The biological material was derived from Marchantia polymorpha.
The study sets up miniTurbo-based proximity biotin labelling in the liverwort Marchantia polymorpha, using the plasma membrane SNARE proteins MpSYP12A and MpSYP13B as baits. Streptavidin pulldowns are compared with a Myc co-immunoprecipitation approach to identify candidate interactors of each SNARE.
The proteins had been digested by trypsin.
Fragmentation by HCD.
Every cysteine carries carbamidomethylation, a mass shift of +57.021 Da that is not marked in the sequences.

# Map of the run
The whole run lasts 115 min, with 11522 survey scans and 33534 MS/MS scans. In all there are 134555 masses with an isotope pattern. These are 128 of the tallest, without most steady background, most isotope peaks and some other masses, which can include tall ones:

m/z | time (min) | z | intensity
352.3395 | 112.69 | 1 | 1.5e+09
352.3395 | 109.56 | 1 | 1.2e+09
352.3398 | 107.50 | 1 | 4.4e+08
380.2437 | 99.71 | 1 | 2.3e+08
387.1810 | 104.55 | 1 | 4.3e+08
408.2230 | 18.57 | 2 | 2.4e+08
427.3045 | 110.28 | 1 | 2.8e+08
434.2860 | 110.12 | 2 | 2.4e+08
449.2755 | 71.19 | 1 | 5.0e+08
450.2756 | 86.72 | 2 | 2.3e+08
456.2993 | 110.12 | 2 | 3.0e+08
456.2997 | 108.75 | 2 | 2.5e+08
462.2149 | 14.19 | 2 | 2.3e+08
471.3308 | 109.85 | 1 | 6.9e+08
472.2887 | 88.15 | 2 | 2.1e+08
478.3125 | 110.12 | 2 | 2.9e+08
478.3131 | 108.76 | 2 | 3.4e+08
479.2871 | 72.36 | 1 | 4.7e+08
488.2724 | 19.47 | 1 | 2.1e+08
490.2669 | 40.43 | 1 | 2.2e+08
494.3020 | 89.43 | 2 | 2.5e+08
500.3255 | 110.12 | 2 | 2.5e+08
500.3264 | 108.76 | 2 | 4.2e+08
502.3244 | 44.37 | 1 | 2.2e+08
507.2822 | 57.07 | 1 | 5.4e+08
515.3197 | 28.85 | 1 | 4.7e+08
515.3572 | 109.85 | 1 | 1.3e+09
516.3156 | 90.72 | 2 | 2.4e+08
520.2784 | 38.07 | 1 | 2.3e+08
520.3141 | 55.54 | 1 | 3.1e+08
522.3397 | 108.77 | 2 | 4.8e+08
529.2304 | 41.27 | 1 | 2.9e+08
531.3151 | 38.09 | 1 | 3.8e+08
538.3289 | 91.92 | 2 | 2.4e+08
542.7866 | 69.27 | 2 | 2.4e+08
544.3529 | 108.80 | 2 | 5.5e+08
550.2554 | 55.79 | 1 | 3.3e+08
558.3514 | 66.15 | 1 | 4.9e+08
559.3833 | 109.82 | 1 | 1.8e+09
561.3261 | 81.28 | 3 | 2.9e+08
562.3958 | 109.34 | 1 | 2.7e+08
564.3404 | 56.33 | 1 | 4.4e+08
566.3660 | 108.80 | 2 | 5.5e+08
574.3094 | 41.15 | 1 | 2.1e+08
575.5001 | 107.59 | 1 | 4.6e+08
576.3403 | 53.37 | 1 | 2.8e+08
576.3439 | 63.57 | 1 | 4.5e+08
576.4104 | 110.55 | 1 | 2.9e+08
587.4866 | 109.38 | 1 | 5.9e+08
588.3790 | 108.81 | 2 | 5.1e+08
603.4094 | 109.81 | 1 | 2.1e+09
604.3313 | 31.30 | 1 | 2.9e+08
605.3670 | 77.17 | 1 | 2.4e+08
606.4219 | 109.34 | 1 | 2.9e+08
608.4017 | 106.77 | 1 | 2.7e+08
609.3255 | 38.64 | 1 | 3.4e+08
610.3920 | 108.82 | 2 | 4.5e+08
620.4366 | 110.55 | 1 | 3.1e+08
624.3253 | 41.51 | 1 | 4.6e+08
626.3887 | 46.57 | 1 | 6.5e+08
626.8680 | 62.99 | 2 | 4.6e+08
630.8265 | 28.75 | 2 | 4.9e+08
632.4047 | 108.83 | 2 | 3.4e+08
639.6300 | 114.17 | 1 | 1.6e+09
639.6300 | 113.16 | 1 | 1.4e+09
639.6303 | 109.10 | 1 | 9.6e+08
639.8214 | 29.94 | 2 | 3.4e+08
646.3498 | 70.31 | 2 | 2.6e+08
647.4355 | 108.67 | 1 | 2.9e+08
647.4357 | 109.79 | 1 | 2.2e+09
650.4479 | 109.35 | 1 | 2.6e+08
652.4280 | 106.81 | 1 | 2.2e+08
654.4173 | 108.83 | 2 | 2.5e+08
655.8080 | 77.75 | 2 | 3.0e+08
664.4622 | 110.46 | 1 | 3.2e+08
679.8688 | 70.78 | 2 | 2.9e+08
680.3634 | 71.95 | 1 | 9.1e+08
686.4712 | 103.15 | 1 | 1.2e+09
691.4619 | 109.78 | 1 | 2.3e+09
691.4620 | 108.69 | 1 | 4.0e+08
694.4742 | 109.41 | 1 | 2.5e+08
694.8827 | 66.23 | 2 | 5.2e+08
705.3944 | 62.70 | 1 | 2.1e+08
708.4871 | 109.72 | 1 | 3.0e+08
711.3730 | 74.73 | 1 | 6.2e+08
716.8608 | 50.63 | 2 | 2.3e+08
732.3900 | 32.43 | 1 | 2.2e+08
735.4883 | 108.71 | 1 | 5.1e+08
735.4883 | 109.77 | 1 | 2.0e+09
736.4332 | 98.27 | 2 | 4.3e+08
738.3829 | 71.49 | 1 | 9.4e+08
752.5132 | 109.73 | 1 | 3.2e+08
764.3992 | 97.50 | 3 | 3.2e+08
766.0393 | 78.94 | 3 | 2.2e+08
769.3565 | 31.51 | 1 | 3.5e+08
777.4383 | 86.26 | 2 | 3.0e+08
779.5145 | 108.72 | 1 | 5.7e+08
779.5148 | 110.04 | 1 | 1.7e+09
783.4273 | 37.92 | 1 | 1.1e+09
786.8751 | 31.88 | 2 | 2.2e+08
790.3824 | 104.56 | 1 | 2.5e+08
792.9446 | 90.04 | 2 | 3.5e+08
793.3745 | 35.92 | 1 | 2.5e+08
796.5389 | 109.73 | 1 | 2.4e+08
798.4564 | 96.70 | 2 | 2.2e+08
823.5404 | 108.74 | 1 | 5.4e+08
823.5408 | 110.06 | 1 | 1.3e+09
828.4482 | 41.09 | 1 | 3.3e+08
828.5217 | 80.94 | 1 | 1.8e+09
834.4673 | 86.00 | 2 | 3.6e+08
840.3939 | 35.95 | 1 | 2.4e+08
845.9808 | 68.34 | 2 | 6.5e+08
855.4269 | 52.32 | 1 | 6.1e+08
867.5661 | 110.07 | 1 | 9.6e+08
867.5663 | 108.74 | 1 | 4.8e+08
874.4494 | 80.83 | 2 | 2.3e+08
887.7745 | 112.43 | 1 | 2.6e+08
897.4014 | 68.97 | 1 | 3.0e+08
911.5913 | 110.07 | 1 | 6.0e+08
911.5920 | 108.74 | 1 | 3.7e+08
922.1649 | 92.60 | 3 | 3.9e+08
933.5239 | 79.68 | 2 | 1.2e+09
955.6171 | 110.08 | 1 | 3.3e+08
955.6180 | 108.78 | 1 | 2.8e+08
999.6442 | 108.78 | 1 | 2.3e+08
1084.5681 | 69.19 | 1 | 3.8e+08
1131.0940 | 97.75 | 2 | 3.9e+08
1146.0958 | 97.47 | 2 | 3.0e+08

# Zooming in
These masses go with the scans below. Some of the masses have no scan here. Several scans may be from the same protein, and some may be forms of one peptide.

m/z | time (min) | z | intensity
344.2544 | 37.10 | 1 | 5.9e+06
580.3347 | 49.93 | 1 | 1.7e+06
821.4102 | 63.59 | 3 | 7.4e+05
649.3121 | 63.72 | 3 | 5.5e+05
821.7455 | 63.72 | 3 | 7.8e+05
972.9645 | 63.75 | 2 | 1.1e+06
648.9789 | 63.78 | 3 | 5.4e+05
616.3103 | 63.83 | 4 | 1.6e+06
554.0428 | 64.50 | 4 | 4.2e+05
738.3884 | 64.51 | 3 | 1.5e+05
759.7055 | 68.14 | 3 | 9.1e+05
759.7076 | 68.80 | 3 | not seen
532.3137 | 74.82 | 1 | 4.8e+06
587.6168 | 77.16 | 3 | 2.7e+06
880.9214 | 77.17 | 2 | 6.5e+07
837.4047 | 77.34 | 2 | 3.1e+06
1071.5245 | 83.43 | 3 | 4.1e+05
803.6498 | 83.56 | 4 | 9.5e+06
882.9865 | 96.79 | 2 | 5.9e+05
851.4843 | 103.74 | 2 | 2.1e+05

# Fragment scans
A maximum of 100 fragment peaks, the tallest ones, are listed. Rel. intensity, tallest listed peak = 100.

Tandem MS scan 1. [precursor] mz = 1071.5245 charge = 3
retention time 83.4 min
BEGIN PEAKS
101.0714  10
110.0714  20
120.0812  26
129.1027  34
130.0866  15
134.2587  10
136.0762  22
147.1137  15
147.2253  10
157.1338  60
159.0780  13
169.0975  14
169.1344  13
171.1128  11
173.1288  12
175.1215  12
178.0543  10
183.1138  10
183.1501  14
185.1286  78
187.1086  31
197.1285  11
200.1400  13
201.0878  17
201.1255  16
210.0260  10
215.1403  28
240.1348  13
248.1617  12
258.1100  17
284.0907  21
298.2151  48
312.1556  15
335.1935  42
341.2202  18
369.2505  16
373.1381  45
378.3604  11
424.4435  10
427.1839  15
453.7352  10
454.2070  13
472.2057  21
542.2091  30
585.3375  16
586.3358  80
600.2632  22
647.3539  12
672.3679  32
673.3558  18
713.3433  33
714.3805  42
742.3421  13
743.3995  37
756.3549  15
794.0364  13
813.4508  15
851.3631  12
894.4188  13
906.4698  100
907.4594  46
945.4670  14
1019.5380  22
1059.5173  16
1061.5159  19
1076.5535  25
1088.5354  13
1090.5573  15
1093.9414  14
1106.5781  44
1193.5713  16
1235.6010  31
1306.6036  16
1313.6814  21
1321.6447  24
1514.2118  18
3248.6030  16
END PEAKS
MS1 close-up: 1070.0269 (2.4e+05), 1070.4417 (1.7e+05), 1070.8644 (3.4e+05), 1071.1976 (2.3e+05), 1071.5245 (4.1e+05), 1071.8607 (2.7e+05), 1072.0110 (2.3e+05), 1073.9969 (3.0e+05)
ID: ALLAETSFKESGSPVDDDLESIYASHLSTK with an M+2 precursor [probable]
Protein: Srp40 C-terminal domain-containing protein (Mp_7g14560, A0AAF6BZL0)
Annotation:
147.1137,y1
248.1617,y2
335.1935,y3
585.3375,y5
672.3679,y6
743.3995,y7
906.4698,y8
453.7352,y8++
1019.5380,y9
1106.5781,y10
945.4670,y17++
1306.6036,y24++
185.1286,b2
298.2151,b3
369.2505,b4
1090.5573,b10
1321.6447,b13
129.1027,y1-H2O
130.0866,y1-NH3
157.1338,a2
312.1556,internal PVD
427.1839,internal PVDD
542.2091,internal PVDDD
110.0714,imm(H)
120.0812,imm(F)
136.0762,imm(Y)
586.3358,y5 iso1

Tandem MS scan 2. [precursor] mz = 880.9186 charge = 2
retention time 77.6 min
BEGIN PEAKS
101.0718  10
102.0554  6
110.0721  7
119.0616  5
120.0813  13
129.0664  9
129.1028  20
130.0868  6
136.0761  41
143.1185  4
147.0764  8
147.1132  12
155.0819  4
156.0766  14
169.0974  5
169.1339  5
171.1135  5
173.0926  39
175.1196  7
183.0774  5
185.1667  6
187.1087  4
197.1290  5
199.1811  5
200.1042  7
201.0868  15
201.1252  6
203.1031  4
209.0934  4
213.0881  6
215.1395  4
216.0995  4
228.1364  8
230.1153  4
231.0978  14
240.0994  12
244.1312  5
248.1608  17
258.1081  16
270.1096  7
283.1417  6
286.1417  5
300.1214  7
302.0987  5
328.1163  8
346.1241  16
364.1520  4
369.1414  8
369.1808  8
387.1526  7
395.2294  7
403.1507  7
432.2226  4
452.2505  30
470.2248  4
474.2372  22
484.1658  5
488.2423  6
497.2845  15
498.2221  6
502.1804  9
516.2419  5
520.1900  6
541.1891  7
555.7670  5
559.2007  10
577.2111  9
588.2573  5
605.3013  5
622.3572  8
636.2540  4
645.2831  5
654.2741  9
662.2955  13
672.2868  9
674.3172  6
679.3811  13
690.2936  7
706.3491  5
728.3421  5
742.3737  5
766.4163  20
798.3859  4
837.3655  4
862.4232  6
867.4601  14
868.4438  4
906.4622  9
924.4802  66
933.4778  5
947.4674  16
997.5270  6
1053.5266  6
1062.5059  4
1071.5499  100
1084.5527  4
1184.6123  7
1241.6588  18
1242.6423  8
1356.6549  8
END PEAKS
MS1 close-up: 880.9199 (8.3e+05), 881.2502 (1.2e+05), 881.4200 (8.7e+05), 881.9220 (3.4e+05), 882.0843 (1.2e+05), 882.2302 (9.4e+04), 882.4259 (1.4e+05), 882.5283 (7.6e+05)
ID: SSTEDGIFGTSGGIGFTK [secure]
Protein: Uncharacterized protein (AXG93_424s1050, A0A176WDR9)
Annotation:
147.1132,y1
248.1608,y2
395.2294,y3
452.2505,y4
622.3572,y6
679.3811,y7
766.4163,y8
867.4601,y9
924.4802,y10
1071.5499,y11
1241.6588,y13
520.1900,b5
577.2111,b6
690.2936,b7
837.3655,b8
129.1028,y1-H2O
130.0868,y1-NH3
906.4622,y10-H2O
258.1081,b3-H2O
387.1526,b4-H2O
502.1804,b5-H2O
559.2007,b6-H2O
672.2868,b7-H2O
147.0764,a2
143.1185,internal GI-CO
171.1135,internal GI
203.1031,internal TE-CO
213.0881,internal TE-H2O
228.1364,internal GGI
231.0978,internal TE
286.1417,internal DGI
302.0987,internal EDG
328.1163,internal TED-H2O
346.1241,internal TED
102.0554,imm(E)
120.0813,imm(F)

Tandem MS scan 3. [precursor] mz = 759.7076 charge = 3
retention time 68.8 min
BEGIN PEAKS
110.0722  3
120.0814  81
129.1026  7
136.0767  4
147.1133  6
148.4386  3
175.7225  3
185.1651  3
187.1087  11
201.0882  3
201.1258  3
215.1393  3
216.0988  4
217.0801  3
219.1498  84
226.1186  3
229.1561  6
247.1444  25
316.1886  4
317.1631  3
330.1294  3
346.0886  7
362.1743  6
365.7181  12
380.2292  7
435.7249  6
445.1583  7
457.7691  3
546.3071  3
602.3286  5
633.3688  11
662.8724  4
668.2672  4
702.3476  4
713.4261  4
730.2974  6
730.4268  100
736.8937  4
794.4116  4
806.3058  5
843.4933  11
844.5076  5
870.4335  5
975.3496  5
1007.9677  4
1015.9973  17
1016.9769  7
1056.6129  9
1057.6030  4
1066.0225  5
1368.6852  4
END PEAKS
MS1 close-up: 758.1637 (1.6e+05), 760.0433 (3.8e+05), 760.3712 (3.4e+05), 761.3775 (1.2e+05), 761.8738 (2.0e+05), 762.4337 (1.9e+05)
ID: FVDDDVDEANTGGVIPPGKGFK [probable]
Protein: Uncharacterized protein (AXG93_424s1050, A0A176WDR9)
Annotation:
147.1133,y1
633.3688,y6
730.4268,y7
365.7181,y7++
843.4933,y8
1056.6129,y11
1015.9973,y20++
247.1444,b2
362.1743,b3
806.3058,b7
1066.0225,b21++
129.1026,y1-H2O
662.8724,y14-H2O++
219.1498,a2
201.0882,internal EA
216.0988,internal NT
330.1294,internal VDD
346.0886,internal DDD
380.2292,internal PPGK
445.1583,internal VDDD
120.0814,imm(F)

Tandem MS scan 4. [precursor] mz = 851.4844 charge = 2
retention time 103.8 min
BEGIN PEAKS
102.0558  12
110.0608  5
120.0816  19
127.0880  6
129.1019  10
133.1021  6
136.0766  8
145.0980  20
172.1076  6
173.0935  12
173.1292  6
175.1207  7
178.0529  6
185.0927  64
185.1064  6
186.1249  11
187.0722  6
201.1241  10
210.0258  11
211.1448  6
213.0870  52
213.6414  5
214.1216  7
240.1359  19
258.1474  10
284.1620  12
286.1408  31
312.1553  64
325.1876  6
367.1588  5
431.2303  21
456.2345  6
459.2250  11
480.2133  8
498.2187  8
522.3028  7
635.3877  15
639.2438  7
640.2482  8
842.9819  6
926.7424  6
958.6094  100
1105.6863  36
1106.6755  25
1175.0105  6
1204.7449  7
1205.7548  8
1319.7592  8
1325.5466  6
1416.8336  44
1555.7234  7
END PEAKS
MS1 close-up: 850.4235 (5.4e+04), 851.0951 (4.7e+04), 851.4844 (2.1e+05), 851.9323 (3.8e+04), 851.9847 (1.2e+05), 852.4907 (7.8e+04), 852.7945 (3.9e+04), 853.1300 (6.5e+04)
ID: (ac)-AATPDVFPLILAYLR [secure]
Protein: Srp40 C-terminal domain-containing protein (Mp_7g14560, A0AAF6BZL0)
Annotation:
175.1207,y1
522.3028,y4
635.3877,y5
958.6094,y8
1105.6863,y9
1204.7449,y10
1319.7592,y11
1416.8336,y12
185.0927,b2
286.1408,b3
498.2187,b5
480.2133,b5-H2O
258.1474,a3
842.9819,precursor-NH3++
145.0980,internal AT-CO
173.0935,internal AT
211.1448,internal PL
213.0870,internal PD
312.1553,internal PDV
459.2250,internal PDVF
120.0816,imm(F)
136.0766,imm(Y)
1205.7548,y10 iso1

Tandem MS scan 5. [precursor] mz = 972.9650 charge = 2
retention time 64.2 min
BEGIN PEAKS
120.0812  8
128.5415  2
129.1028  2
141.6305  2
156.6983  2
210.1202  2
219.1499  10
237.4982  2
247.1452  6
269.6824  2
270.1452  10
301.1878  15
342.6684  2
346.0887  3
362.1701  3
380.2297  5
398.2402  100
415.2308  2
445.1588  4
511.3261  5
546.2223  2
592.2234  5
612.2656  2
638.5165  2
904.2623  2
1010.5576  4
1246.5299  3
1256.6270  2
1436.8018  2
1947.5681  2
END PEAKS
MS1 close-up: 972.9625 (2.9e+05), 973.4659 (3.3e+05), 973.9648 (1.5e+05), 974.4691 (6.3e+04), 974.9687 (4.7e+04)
Against scan 3, this peptide measures about 332.19 Da lighter. Shared peaks include that scan's b2 and b3. Moved by the same mass: scan 3's y6 to 301.1878 (y3 here), y7 to 398.2402 (y4 here).
ID: FVDDDVDEANTGGVIPPGK [probable]
Protein: Uncharacterized protein (AXG93_424s1050, A0A176WDR9)
Annotation:
301.1878,y3
398.2402,y4
511.3261,y5
1010.5576,y11
247.1452,b2
362.1701,b3
592.2234,b5
129.1028,y1-H2O
380.2297,y4-H2O
219.1499,a2
346.0887,internal DDD
445.1588,internal VDDD
120.0812,imm(F)

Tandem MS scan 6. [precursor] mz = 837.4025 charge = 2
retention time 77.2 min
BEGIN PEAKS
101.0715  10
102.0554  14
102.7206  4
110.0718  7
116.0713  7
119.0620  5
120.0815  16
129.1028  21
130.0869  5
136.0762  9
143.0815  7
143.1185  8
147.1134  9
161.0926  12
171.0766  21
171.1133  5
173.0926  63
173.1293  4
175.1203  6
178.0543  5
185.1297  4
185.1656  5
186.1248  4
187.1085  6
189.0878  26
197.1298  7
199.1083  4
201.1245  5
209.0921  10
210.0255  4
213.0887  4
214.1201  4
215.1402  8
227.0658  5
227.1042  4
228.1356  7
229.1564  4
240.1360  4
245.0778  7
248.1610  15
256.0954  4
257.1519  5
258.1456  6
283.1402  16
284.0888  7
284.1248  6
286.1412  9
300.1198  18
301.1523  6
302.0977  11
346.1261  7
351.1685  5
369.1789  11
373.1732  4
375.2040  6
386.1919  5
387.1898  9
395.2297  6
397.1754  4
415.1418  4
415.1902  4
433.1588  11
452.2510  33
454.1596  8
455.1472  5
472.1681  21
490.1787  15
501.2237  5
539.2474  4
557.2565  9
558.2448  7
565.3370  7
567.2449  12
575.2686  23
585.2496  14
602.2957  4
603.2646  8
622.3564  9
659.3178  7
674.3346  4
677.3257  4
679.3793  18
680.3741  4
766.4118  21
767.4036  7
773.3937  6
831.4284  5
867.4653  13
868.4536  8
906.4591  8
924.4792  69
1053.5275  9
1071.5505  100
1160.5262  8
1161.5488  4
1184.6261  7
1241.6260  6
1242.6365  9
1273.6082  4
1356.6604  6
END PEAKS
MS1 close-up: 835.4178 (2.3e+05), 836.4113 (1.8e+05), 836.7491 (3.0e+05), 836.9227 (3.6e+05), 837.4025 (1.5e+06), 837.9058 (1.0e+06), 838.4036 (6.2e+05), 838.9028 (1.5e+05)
Relative to scan 2, this peptide measures about 87.03 Da lighter. The peaks in common include that scan's y3, y4, y6, y7, y8, y9, y10 and y11. Moved by the same mass: scan 2's b5 to 433.1588 (b4 here), b6 to 490.1787 (b5 here), b7 to 603.2646 (b6 here).
ID: STEDGIFGTSGGIGFTK [secure]
Protein: Uncharacterized protein (AXG93_424s1050, A0A176WDR9)
Annotation:
147.1134,y1
248.1610,y2
395.2297,y3
452.2510,y4
565.3370,y5
622.3564,y6
679.3793,y7
766.4118,y8
867.4653,y9
924.4792,y10
1071.5505,y11
1184.6261,y12
189.0878,b2
433.1588,b4
490.1787,b5
603.2646,b6
129.1028,y1-H2O
130.0869,y1-NH3
171.0766,b2-H2O
300.1198,b3-H2O
472.1681,b5-H2O
585.2496,b6-H2O
161.0926,a2
575.2686,a6
143.1185,internal GI-CO
171.1133,internal GI
227.0658,internal ED-H2O
228.1356,internal GGI
245.0778,internal ED
284.0888,internal EDG-H2O
286.1412,internal DGI
302.0977,internal EDG
346.1261,internal TED
375.2040,internal GIFG
102.0554,imm(E)
120.0815,imm(F)

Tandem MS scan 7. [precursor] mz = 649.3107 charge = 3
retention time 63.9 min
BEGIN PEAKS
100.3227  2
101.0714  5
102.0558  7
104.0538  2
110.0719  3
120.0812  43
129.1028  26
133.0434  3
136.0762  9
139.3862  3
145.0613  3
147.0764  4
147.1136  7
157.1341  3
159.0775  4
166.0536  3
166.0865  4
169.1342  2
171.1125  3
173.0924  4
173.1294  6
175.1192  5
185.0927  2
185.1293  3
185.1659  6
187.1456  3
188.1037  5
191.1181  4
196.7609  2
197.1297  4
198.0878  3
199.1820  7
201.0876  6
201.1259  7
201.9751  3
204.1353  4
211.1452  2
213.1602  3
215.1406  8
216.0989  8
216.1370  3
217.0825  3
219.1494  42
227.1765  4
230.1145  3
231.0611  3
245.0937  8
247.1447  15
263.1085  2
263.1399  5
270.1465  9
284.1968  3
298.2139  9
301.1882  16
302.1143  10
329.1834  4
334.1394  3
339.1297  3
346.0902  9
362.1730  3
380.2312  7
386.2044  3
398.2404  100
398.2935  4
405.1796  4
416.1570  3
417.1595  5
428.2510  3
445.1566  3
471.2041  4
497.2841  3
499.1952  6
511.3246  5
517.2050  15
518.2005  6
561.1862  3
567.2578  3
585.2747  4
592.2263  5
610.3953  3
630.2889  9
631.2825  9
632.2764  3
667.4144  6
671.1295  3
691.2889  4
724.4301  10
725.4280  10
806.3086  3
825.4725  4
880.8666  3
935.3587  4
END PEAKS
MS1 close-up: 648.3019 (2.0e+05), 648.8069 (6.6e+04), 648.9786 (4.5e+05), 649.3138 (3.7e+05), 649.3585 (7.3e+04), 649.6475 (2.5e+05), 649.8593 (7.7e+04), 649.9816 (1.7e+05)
ID: FVDDDVDEANTGGVIPPGK with an M+1 precursor [probable]
Protein: Uncharacterized protein (AXG93_424s1050, A0A176WDR9)
Annotation:
147.1136,y1
204.1353,y2
301.1882,y3
398.2404,y4
511.3246,y5
610.3953,y6
667.4144,y7
724.4301,y8
825.4725,y9
247.1447,b2
362.1730,b3
592.2263,b5
691.2889,b6
806.3086,b7
935.3587,b8
129.1028,y1-H2O
380.2312,y4-H2O
219.1494,a2
159.0775,internal TG
173.0924,internal EA-CO
185.1659,internal VI-CO
188.1037,internal NT-CO
198.0878,internal NT-H2O
201.0876,internal EA
211.1452,internal IP
213.1602,internal VI
216.0989,internal NT
231.0611,internal DD
346.0902,internal DDD
445.1566,internal VDDD
102.0558,imm(E)
120.0812,imm(F)
725.4280,y8 iso1

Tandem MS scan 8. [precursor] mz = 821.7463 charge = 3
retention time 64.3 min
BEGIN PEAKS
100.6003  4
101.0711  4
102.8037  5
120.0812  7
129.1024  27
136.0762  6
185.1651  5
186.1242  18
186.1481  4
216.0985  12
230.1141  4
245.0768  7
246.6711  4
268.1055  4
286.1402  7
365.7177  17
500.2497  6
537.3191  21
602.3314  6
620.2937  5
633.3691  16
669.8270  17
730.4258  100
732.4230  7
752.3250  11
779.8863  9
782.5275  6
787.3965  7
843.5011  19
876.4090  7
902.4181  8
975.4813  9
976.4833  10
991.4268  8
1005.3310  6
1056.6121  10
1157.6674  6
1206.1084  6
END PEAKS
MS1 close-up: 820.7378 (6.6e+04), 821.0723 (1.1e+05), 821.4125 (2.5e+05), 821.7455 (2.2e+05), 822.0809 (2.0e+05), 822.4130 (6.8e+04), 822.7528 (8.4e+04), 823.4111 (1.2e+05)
ID: GKFVDDDVDEANTGGVIPPGKGFK with an M+1 precursor [probable]
Protein: Uncharacterized protein (AXG93_424s1050, A0A176WDR9)
Annotation:
633.3691,y6
730.4258,y7
365.7177,y7++
843.5011,y8
1056.6121,y11
1157.6674,y12
186.1242,b2
876.4090,b8
991.4268,b9
129.1024,y1-H2O
752.3250,b15-NH3++
216.0985,internal NT
245.0768,internal DE
120.0812,imm(F)

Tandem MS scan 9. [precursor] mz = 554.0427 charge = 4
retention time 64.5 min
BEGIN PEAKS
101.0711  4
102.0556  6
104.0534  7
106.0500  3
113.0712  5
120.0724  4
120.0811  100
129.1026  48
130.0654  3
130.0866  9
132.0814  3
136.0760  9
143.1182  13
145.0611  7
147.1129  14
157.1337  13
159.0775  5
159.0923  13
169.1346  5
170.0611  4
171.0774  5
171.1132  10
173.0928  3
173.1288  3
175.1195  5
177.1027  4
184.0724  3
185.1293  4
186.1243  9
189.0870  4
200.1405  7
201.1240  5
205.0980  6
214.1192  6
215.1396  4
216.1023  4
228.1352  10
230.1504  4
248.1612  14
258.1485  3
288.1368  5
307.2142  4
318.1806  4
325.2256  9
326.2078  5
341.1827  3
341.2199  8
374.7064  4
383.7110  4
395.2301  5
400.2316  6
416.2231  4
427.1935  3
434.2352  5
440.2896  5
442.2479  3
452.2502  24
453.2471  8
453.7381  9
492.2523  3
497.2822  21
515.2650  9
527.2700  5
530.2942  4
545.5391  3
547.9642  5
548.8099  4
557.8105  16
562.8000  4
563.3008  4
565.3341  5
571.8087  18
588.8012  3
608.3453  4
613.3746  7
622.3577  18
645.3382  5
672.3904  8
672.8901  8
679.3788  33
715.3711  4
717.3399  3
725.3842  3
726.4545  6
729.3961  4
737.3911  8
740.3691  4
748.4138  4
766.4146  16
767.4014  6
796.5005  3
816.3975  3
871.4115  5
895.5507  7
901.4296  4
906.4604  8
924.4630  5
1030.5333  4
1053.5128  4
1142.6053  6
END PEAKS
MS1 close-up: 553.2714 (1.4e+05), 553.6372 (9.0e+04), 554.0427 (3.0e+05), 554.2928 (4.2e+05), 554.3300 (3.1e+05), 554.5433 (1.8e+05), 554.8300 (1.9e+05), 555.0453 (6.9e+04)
Compared with scan 2, this peptide measures about 452.32 Da heavier. The peaks in common include that scan's y1, y2, y3, y4, y6, y7 and y8. Moved by the same mass: scan 2's b7 to 1142.6053 (b11 here).
ID: KPVKSSTEDGIFGTSGGIGFTK [secure]
Protein: Uncharacterized protein (AXG93_424s1050, A0A176WDR9)
Annotation:
147.1129,y1
248.1612,y2
395.2301,y3
452.2502,y4
565.3341,y5
622.3577,y6
679.3788,y7
766.4146,y8
383.7110,y8++
434.2352,y9++
325.2256,b3
515.2650,b10++
1142.6053,b11
571.8087,b11++
645.3382,b12++
129.1026,y1-H2O
130.0866,y1-NH3
230.1504,y2-H2O
374.7064,y8-H2O++
906.4604,y10-H2O
453.7381,y10-H2O++
527.2700,y11-H2O++
307.2142,b3-H2O
562.8000,b11-H2O++
563.3008,b11-NH3++
715.3711,b14-H2O++
816.3975,b17-NH3++
143.1182,internal GI-CO
145.0611,internal SG
159.0775,internal GT
171.0774,internal ST-H2O
171.1132,internal GI
177.1027,internal FG-CO
189.0870,internal ST
205.0980,internal FG
228.1352,internal GGI
318.1806,internal GIF
102.0556,imm(E)
120.0811,imm(F)

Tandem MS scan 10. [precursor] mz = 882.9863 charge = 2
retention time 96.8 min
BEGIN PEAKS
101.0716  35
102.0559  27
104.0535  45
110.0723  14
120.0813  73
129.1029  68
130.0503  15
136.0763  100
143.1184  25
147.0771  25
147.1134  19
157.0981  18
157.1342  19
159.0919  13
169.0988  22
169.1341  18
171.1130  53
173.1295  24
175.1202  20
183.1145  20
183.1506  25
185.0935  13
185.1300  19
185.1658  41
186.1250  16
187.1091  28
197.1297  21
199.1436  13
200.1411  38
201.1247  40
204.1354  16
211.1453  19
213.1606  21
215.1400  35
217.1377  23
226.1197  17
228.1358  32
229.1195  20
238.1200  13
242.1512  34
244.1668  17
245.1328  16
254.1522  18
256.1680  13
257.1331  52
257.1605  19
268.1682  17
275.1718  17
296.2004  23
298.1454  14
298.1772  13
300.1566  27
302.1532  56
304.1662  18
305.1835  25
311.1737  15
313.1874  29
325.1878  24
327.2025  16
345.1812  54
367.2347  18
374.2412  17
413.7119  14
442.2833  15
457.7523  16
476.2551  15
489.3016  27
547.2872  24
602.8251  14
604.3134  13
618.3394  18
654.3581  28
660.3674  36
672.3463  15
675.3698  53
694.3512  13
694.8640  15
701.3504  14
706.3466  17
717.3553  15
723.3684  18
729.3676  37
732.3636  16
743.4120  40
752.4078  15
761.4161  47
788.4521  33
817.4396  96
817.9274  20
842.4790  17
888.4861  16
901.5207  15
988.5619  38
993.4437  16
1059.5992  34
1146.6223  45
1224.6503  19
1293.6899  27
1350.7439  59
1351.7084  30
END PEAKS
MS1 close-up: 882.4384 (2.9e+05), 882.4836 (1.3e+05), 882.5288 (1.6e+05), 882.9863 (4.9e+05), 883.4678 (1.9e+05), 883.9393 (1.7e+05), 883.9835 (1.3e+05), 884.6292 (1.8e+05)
ID: VAMLGFSASILGEALTGK [secure]
Protein: Uncharacterized protein (AXG93_424s1050, A0A176WDR9)
Annotation:
147.1134,y1
204.1354,y2
305.1835,y3
489.3016,y5
618.3394,y6
675.3698,y7
788.4521,y8
901.5207,y9
988.5619,y10
1059.5992,y11
1146.6223,y12
1293.6899,y13
1350.7439,y14
171.1130,b2
302.1532,b3
706.3466,b7
129.1029,y1-H2O
186.1250,y2-H2O
187.1091,y2-NH3
143.1184,a2
300.1566,internal LGE
102.0559,imm(E)
104.0535,imm(M)
120.0813,imm(F)

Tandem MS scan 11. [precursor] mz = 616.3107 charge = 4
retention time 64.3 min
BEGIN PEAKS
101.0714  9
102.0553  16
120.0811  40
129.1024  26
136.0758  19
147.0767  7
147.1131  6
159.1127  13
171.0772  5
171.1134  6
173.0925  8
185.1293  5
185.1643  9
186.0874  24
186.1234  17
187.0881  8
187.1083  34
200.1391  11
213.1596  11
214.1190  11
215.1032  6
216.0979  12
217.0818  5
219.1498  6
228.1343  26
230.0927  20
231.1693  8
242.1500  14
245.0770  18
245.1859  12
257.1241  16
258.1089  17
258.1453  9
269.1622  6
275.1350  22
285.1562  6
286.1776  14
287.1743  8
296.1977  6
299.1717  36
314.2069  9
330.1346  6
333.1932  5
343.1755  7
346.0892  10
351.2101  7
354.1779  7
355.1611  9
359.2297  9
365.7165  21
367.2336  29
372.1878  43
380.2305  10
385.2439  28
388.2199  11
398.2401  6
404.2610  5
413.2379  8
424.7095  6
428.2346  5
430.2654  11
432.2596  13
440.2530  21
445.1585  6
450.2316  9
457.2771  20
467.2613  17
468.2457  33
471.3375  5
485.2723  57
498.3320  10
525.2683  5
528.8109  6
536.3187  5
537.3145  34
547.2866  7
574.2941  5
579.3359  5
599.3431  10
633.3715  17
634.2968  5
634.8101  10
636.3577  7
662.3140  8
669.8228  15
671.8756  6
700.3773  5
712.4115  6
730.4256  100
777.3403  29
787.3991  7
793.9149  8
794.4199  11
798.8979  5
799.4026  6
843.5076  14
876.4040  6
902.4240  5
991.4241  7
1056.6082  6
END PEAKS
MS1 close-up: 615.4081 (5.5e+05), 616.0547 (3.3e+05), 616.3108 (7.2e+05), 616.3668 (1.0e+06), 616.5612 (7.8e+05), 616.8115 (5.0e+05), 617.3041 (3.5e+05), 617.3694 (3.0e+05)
Compared with scan 3, this peptide measures about 185.11 Da heavier. The peaks in common include scan 3's y1, y6, y7, y7++ and y8. Shifted by that mass: scan 3's b2 to 432.2596 (b4 here), b3 to 547.2866 (b5 here).
ID: GKFVDDDVDEANTGGVIPPGKGFK [secure]
Protein: Uncharacterized protein (AXG93_424s1050, A0A176WDR9)
Annotation:
147.1131,y1
536.3187,y5
633.3715,y6
730.4256,y7
365.7165,y7++
843.5076,y8
528.8109,y11++
579.3359,y12++
636.3577,y13++
671.8756,y14++
793.9149,y16++
186.1234,b2
333.1932,b3
432.2596,b4
547.2866,b5
662.3140,b6
777.3403,b7
876.4040,b8
129.1024,y1-H2O
214.1190,internal GGV
216.0979,internal TGG
346.0892,internal DDD
367.2336,internal GVIP
380.2305,internal PPGK
445.1585,internal VDDD
102.0553,imm(E)
120.0811,imm(F)
794.4199,y16++ iso1

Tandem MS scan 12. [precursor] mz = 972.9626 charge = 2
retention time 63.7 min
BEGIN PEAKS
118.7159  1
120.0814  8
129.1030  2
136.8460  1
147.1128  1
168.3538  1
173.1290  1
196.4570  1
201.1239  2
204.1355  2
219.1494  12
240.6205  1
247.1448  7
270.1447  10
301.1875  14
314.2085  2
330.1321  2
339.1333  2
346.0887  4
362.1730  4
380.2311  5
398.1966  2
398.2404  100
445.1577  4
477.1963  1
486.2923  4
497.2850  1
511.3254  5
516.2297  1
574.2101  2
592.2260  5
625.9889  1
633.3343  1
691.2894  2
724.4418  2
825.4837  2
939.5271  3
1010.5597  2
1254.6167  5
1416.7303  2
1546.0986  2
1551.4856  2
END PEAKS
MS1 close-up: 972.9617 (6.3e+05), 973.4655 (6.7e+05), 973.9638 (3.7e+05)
The same precursor as scan 5. Shared peaks include scan 5's b2, b3, b5, y3, y4, y5 and y11.
ID: FVDDDVDEANTGGVIPPGK [secure]
Protein: Uncharacterized protein (AXG93_424s1050, A0A176WDR9)
Annotation:
147.1128,y1
204.1355,y2
301.1875,y3
398.2404,y4
511.3254,y5
724.4418,y8
825.4837,y9
939.5271,y10
1010.5597,y11
247.1448,b2
362.1730,b3
477.1963,b4
592.2260,b5
691.2894,b6
129.1030,y1-H2O
380.2311,y4-H2O
574.2101,b5-H2O
219.1494,a2
330.1321,internal VDD
346.0887,internal DDD
445.1577,internal VDDD
120.0814,imm(F)

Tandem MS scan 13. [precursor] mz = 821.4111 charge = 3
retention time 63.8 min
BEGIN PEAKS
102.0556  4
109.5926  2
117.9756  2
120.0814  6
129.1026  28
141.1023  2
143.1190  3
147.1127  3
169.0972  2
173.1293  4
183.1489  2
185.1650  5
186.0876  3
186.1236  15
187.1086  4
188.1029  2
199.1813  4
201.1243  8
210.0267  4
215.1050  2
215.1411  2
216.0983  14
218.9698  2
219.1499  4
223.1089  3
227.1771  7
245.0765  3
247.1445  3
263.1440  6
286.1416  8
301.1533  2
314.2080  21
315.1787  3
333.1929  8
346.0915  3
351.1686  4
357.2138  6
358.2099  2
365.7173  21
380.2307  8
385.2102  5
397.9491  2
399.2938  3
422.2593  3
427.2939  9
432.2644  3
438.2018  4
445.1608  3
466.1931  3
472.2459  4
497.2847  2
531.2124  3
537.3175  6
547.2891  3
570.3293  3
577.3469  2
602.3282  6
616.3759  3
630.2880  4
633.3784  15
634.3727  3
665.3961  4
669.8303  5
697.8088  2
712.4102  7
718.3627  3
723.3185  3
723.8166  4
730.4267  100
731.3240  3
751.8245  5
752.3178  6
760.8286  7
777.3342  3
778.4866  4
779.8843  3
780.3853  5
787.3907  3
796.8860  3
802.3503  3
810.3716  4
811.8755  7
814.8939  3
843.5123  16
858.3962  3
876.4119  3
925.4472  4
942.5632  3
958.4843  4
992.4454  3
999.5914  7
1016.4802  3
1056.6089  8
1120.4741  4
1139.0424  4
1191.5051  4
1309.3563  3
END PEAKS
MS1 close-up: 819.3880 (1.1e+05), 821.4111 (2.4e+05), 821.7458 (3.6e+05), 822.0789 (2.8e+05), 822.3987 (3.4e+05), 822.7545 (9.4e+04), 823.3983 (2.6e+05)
Same neutral mass as scan 11, at another charge and at about the same time. Shared peaks include that scan's b5, b7, b8, y1, y6, y7, y7++ and y8.
ID: GKFVDDDVDEANTGGVIPPGKGFK [secure]
Protein: Uncharacterized protein (AXG93_424s1050, A0A176WDR9)
Annotation:
147.1127,y1
633.3784,y6
730.4267,y7
365.7173,y7++
843.5123,y8
422.2593,y8++
942.5632,y9
999.5914,y10
1056.6089,y11
958.4843,y19++
1139.0424,y22++
186.1236,b2
333.1929,b3
432.2644,b4
547.2891,b5
777.3342,b7
876.4119,b8
1120.4741,b10
1191.5051,b11
760.8286,b15++
810.3716,b16++
129.1026,y1-H2O
570.3293,y12-H2O++
169.0972,b2-NH3
315.1787,b3-H2O
858.3962,b8-H2O
723.3185,b14-H2O++
723.8166,b14-NH3++
751.8245,b15-H2O++
752.3178,b15-NH3++
186.0876,internal AN
187.1086,internal VD-CO
188.1029,internal NT-CO
215.1050,internal VD
216.0983,internal NT
219.1499,internal FV-CO
245.0765,internal DE
247.1445,internal FV
346.0915,internal DDD
380.2307,internal PPGK
445.1608,internal VDDD
102.0556,imm(E)
120.0814,imm(F)

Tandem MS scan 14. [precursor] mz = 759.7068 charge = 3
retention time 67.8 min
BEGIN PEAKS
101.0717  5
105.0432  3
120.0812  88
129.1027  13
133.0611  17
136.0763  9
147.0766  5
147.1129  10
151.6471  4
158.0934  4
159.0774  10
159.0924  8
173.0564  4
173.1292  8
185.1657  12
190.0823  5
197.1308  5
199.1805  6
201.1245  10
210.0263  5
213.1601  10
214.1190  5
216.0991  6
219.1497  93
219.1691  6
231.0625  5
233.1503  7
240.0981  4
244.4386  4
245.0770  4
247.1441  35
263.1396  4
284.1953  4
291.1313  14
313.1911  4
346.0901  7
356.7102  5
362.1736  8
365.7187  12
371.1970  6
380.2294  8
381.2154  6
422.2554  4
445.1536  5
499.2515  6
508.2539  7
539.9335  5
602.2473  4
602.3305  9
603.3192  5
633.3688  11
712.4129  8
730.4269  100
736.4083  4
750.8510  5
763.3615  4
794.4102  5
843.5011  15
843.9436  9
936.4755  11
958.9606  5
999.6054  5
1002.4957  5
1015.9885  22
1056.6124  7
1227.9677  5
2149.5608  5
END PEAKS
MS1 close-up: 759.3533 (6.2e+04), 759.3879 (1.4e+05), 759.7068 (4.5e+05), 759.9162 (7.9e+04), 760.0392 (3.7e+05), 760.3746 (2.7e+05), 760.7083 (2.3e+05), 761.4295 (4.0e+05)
The same precursor as scan 3. Recurring here: that scan's b3, y1, y6, y7, y7++, y8, y11 and y20++.
ID: FVDDDVDEANTGGVIPPGKGFK [probable]
Protein: Uncharacterized protein (AXG93_424s1050, A0A176WDR9)
Annotation:
147.1129,y1
633.3688,y6
730.4269,y7
365.7187,y7++
843.5011,y8
422.2554,y8++
999.6054,y10
1056.6124,y11
736.4083,y15++
1015.9885,y20++
247.1441,b2
362.1736,b3
129.1027,y1-H2O
219.1497,a2
159.0774,internal TG
185.1657,internal VI-CO
213.1601,internal VI
214.1190,internal GGV
216.0991,internal NT
231.0625,internal DD
245.0770,internal DE
346.0901,internal DDD
380.2294,internal PPGK
445.1536,internal VDDD
120.0812,imm(F)

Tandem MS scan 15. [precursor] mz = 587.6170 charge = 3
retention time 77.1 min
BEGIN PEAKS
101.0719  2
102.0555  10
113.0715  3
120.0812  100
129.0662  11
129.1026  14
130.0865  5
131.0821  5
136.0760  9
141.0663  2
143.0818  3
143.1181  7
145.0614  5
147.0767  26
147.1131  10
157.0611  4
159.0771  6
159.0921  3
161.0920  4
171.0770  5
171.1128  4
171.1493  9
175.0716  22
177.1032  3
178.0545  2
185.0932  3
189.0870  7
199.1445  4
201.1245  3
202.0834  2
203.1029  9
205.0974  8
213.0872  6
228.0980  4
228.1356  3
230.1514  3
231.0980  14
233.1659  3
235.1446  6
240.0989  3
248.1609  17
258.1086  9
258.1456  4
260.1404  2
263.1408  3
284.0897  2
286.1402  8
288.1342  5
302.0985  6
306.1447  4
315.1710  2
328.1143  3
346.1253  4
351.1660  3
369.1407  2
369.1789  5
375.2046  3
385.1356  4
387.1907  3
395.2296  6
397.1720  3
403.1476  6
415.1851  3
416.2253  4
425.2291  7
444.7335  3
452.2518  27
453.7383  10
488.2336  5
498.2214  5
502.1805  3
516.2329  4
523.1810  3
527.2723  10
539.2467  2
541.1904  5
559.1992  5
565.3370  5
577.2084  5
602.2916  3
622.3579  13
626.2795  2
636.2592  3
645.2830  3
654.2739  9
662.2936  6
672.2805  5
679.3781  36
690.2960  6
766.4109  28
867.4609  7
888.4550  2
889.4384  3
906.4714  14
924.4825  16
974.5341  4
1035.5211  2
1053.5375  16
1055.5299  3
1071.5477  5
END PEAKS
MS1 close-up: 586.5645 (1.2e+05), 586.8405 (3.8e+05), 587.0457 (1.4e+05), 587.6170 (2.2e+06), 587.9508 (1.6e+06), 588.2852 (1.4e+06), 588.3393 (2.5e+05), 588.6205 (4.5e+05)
Same neutral mass as scan 2, in a different charge state. Shared peaks include that scan's y3, y4, y6, y7, y8, y9, y10 and y11.
ID: SSTEDGIFGTSGGIGFTK [secure]
Protein: Uncharacterized protein (AXG93_424s1050, A0A176WDR9)
Annotation:
147.1131,y1
248.1609,y2
395.2296,y3
452.2518,y4
565.3370,y5
622.3579,y6
679.3781,y7
766.4109,y8
867.4609,y9
924.4825,y10
1071.5477,y11
175.0716,b2
577.2084,b6
690.2960,b7
129.1026,y1-H2O
130.0865,y1-NH3
230.1514,y2-H2O
425.2291,y9-H2O++
906.4714,y10-H2O
453.7383,y10-H2O++
1053.5375,y11-H2O
527.2723,y11-H2O++
157.0611,b2-H2O
258.1086,b3-H2O
502.1805,b5-H2O
559.1992,b6-H2O
672.2805,b7-H2O
147.0767,a2
131.0821,internal GT-CO
141.0663,internal GT-H2O
143.1181,internal GI-CO
145.0614,internal SG
159.0771,internal GT
161.0920,internal ST-CO
171.0770,internal ST-H2O
171.1128,internal GI
177.1032,internal FG-CO
189.0870,internal ST
202.0834,internal SGG
203.1029,internal TE-CO
205.0974,internal FG
213.0872,internal TE-H2O
228.1356,internal GGI
231.0980,internal TE
284.0897,internal EDG-H2O
286.1402,internal DGI
288.1342,internal FGT-H2O
302.0985,internal EDG
306.1447,internal FGT
328.1143,internal TED-H2O
346.1253,internal TED
375.2046,internal GIFG
403.1476,internal TEDG
415.1851,internal EDGI
102.0555,imm(E)
120.0812,imm(F)

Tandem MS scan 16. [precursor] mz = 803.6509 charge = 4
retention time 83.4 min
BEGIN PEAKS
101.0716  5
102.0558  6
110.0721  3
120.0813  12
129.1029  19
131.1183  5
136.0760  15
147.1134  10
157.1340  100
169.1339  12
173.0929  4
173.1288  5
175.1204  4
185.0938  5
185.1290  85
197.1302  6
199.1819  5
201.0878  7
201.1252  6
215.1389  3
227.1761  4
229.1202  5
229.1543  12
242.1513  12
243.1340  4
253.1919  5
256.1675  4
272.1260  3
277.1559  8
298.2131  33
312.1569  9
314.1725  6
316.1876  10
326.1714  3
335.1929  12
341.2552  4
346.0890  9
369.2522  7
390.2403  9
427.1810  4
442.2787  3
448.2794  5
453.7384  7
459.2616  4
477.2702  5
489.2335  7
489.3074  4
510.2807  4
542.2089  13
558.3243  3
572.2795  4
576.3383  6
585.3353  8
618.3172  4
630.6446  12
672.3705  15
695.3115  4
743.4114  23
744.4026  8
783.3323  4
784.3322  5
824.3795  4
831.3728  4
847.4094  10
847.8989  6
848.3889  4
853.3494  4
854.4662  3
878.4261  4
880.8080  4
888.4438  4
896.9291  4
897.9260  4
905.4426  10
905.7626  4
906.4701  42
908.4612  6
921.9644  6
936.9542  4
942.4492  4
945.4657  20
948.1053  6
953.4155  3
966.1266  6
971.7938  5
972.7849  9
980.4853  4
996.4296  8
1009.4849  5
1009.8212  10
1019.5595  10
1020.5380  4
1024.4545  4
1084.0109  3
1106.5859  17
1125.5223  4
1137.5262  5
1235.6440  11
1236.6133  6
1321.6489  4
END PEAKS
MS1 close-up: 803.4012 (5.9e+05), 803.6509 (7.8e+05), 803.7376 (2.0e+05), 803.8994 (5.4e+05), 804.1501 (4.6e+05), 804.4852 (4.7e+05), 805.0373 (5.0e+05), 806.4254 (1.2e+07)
ID: ALLAETSFKESGSPVDDDLESIYASHLSTK with an M+1 precursor [secure]
Protein: Srp40 C-terminal domain-containing protein (Mp_7g14560, A0AAF6BZL0)
Annotation:
147.1134,y1
335.1929,y3
448.2794,y4
585.3353,y5
672.3705,y6
743.4114,y7
906.4701,y8
453.7384,y8++
1019.5595,y9
510.2807,y9++
1106.5859,y10
1235.6440,y11
618.3172,y11++
847.4094,y15++
896.9291,y16++
945.4657,y17++
630.6446,y17+++
1125.5223,y21++
948.1053,y26+++
971.7938,y27+++
1009.4849,y28+++
185.1290,b2
298.2131,b3
369.2522,b4
1321.6489,b13
129.1029,y1-H2O
936.9542,y17-NH3++
157.1340,a2
341.2552,a4
169.1339,internal PV-CO
173.0929,internal AE-CO
173.1288,internal SI-CO
185.0938,internal SP
197.1302,internal PV
199.1819,internal LL-CO
201.0878,internal AE
201.1252,internal SI
215.1389,internal LE-CO
227.1761,internal LL
229.1202,internal DL
243.1340,internal LE
277.1559,internal IY
312.1569,internal PVD
314.1725,internal LAE
346.0890,internal DDD
427.1810,internal PVDD
542.2089,internal PVDDD
102.0558,imm(E)
110.0721,imm(H)
120.0813,imm(F)
136.0760,imm(Y)
1009.8212,y28+++ iso1

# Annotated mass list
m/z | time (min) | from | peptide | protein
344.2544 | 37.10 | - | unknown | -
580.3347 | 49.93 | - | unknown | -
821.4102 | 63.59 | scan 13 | GKFVDDDVDEANTGGVIPPGKGFK | Uncharacterized protein (A0A176WDR9)
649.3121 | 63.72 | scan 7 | FVDDDVDEANTGGVIPPGK with an M+1 precursor | Uncharacterized protein (A0A176WDR9)
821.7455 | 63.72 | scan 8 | GKFVDDDVDEANTGGVIPPGKGFK with an M+1 precursor | Uncharacterized protein (A0A176WDR9)
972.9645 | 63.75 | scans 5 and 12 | FVDDDVDEANTGGVIPPGK | Uncharacterized protein (A0A176WDR9)
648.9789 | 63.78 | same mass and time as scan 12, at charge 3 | FVDDDVDEANTGGVIPPGK | Uncharacterized protein (A0A176WDR9)
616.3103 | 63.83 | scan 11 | GKFVDDDVDEANTGGVIPPGKGFK | Uncharacterized protein (A0A176WDR9)
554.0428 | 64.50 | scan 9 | KPVKSSTEDGIFGTSGGIGFTK | Uncharacterized protein (A0A176WDR9)
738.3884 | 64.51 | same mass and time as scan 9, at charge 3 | KPVKSSTEDGIFGTSGGIGFTK | Uncharacterized protein (A0A176WDR9)
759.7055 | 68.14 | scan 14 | FVDDDVDEANTGGVIPPGKGFK | Uncharacterized protein (A0A176WDR9)
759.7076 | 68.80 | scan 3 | FVDDDVDEANTGGVIPPGKGFK | Uncharacterized protein (A0A176WDR9)
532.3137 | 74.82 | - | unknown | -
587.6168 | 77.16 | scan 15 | SSTEDGIFGTSGGIGFTK | Uncharacterized protein (A0A176WDR9)
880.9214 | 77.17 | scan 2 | SSTEDGIFGTSGGIGFTK | Uncharacterized protein (A0A176WDR9)
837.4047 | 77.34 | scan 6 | STEDGIFGTSGGIGFTK | Uncharacterized protein (A0A176WDR9)
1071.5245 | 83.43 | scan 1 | ALLAETSFKESGSPVDDDLESIYASHLSTK with an M+2 precursor | Srp40 C-terminal domain-containing protein (A0AAF6BZL0)
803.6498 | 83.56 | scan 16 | ALLAETSFKESGSPVDDDLESIYASHLSTK with an M+1 precursor | Srp40 C-terminal domain-containing protein (A0AAF6BZL0)
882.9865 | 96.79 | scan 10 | VAMLGFSASILGEALTGK | Uncharacterized protein (A0A176WDR9)
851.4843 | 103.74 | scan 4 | (ac)-AATPDVFPLILAYLR | Srp40 C-terminal domain-containing protein (A0AAF6BZL0)

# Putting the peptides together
- Scans 1, 4 and 16: 2 peptides of Srp40 C-terminal domain-containing protein (Mp_7g14560, A0AAF6BZL0). These scans cover residues 20-34 and 44-73 of its 790 residues.
- Scans 2, 3, 5, 6, 7, 8, 9, 10, 11, 12, 13, 14 and 15: 7 peptides of Uncharacterized protein (AXG93_424s1050, A0A176WDR9). These scans cover residues 81-102, 111-128 and 168-191 of its 281 residues.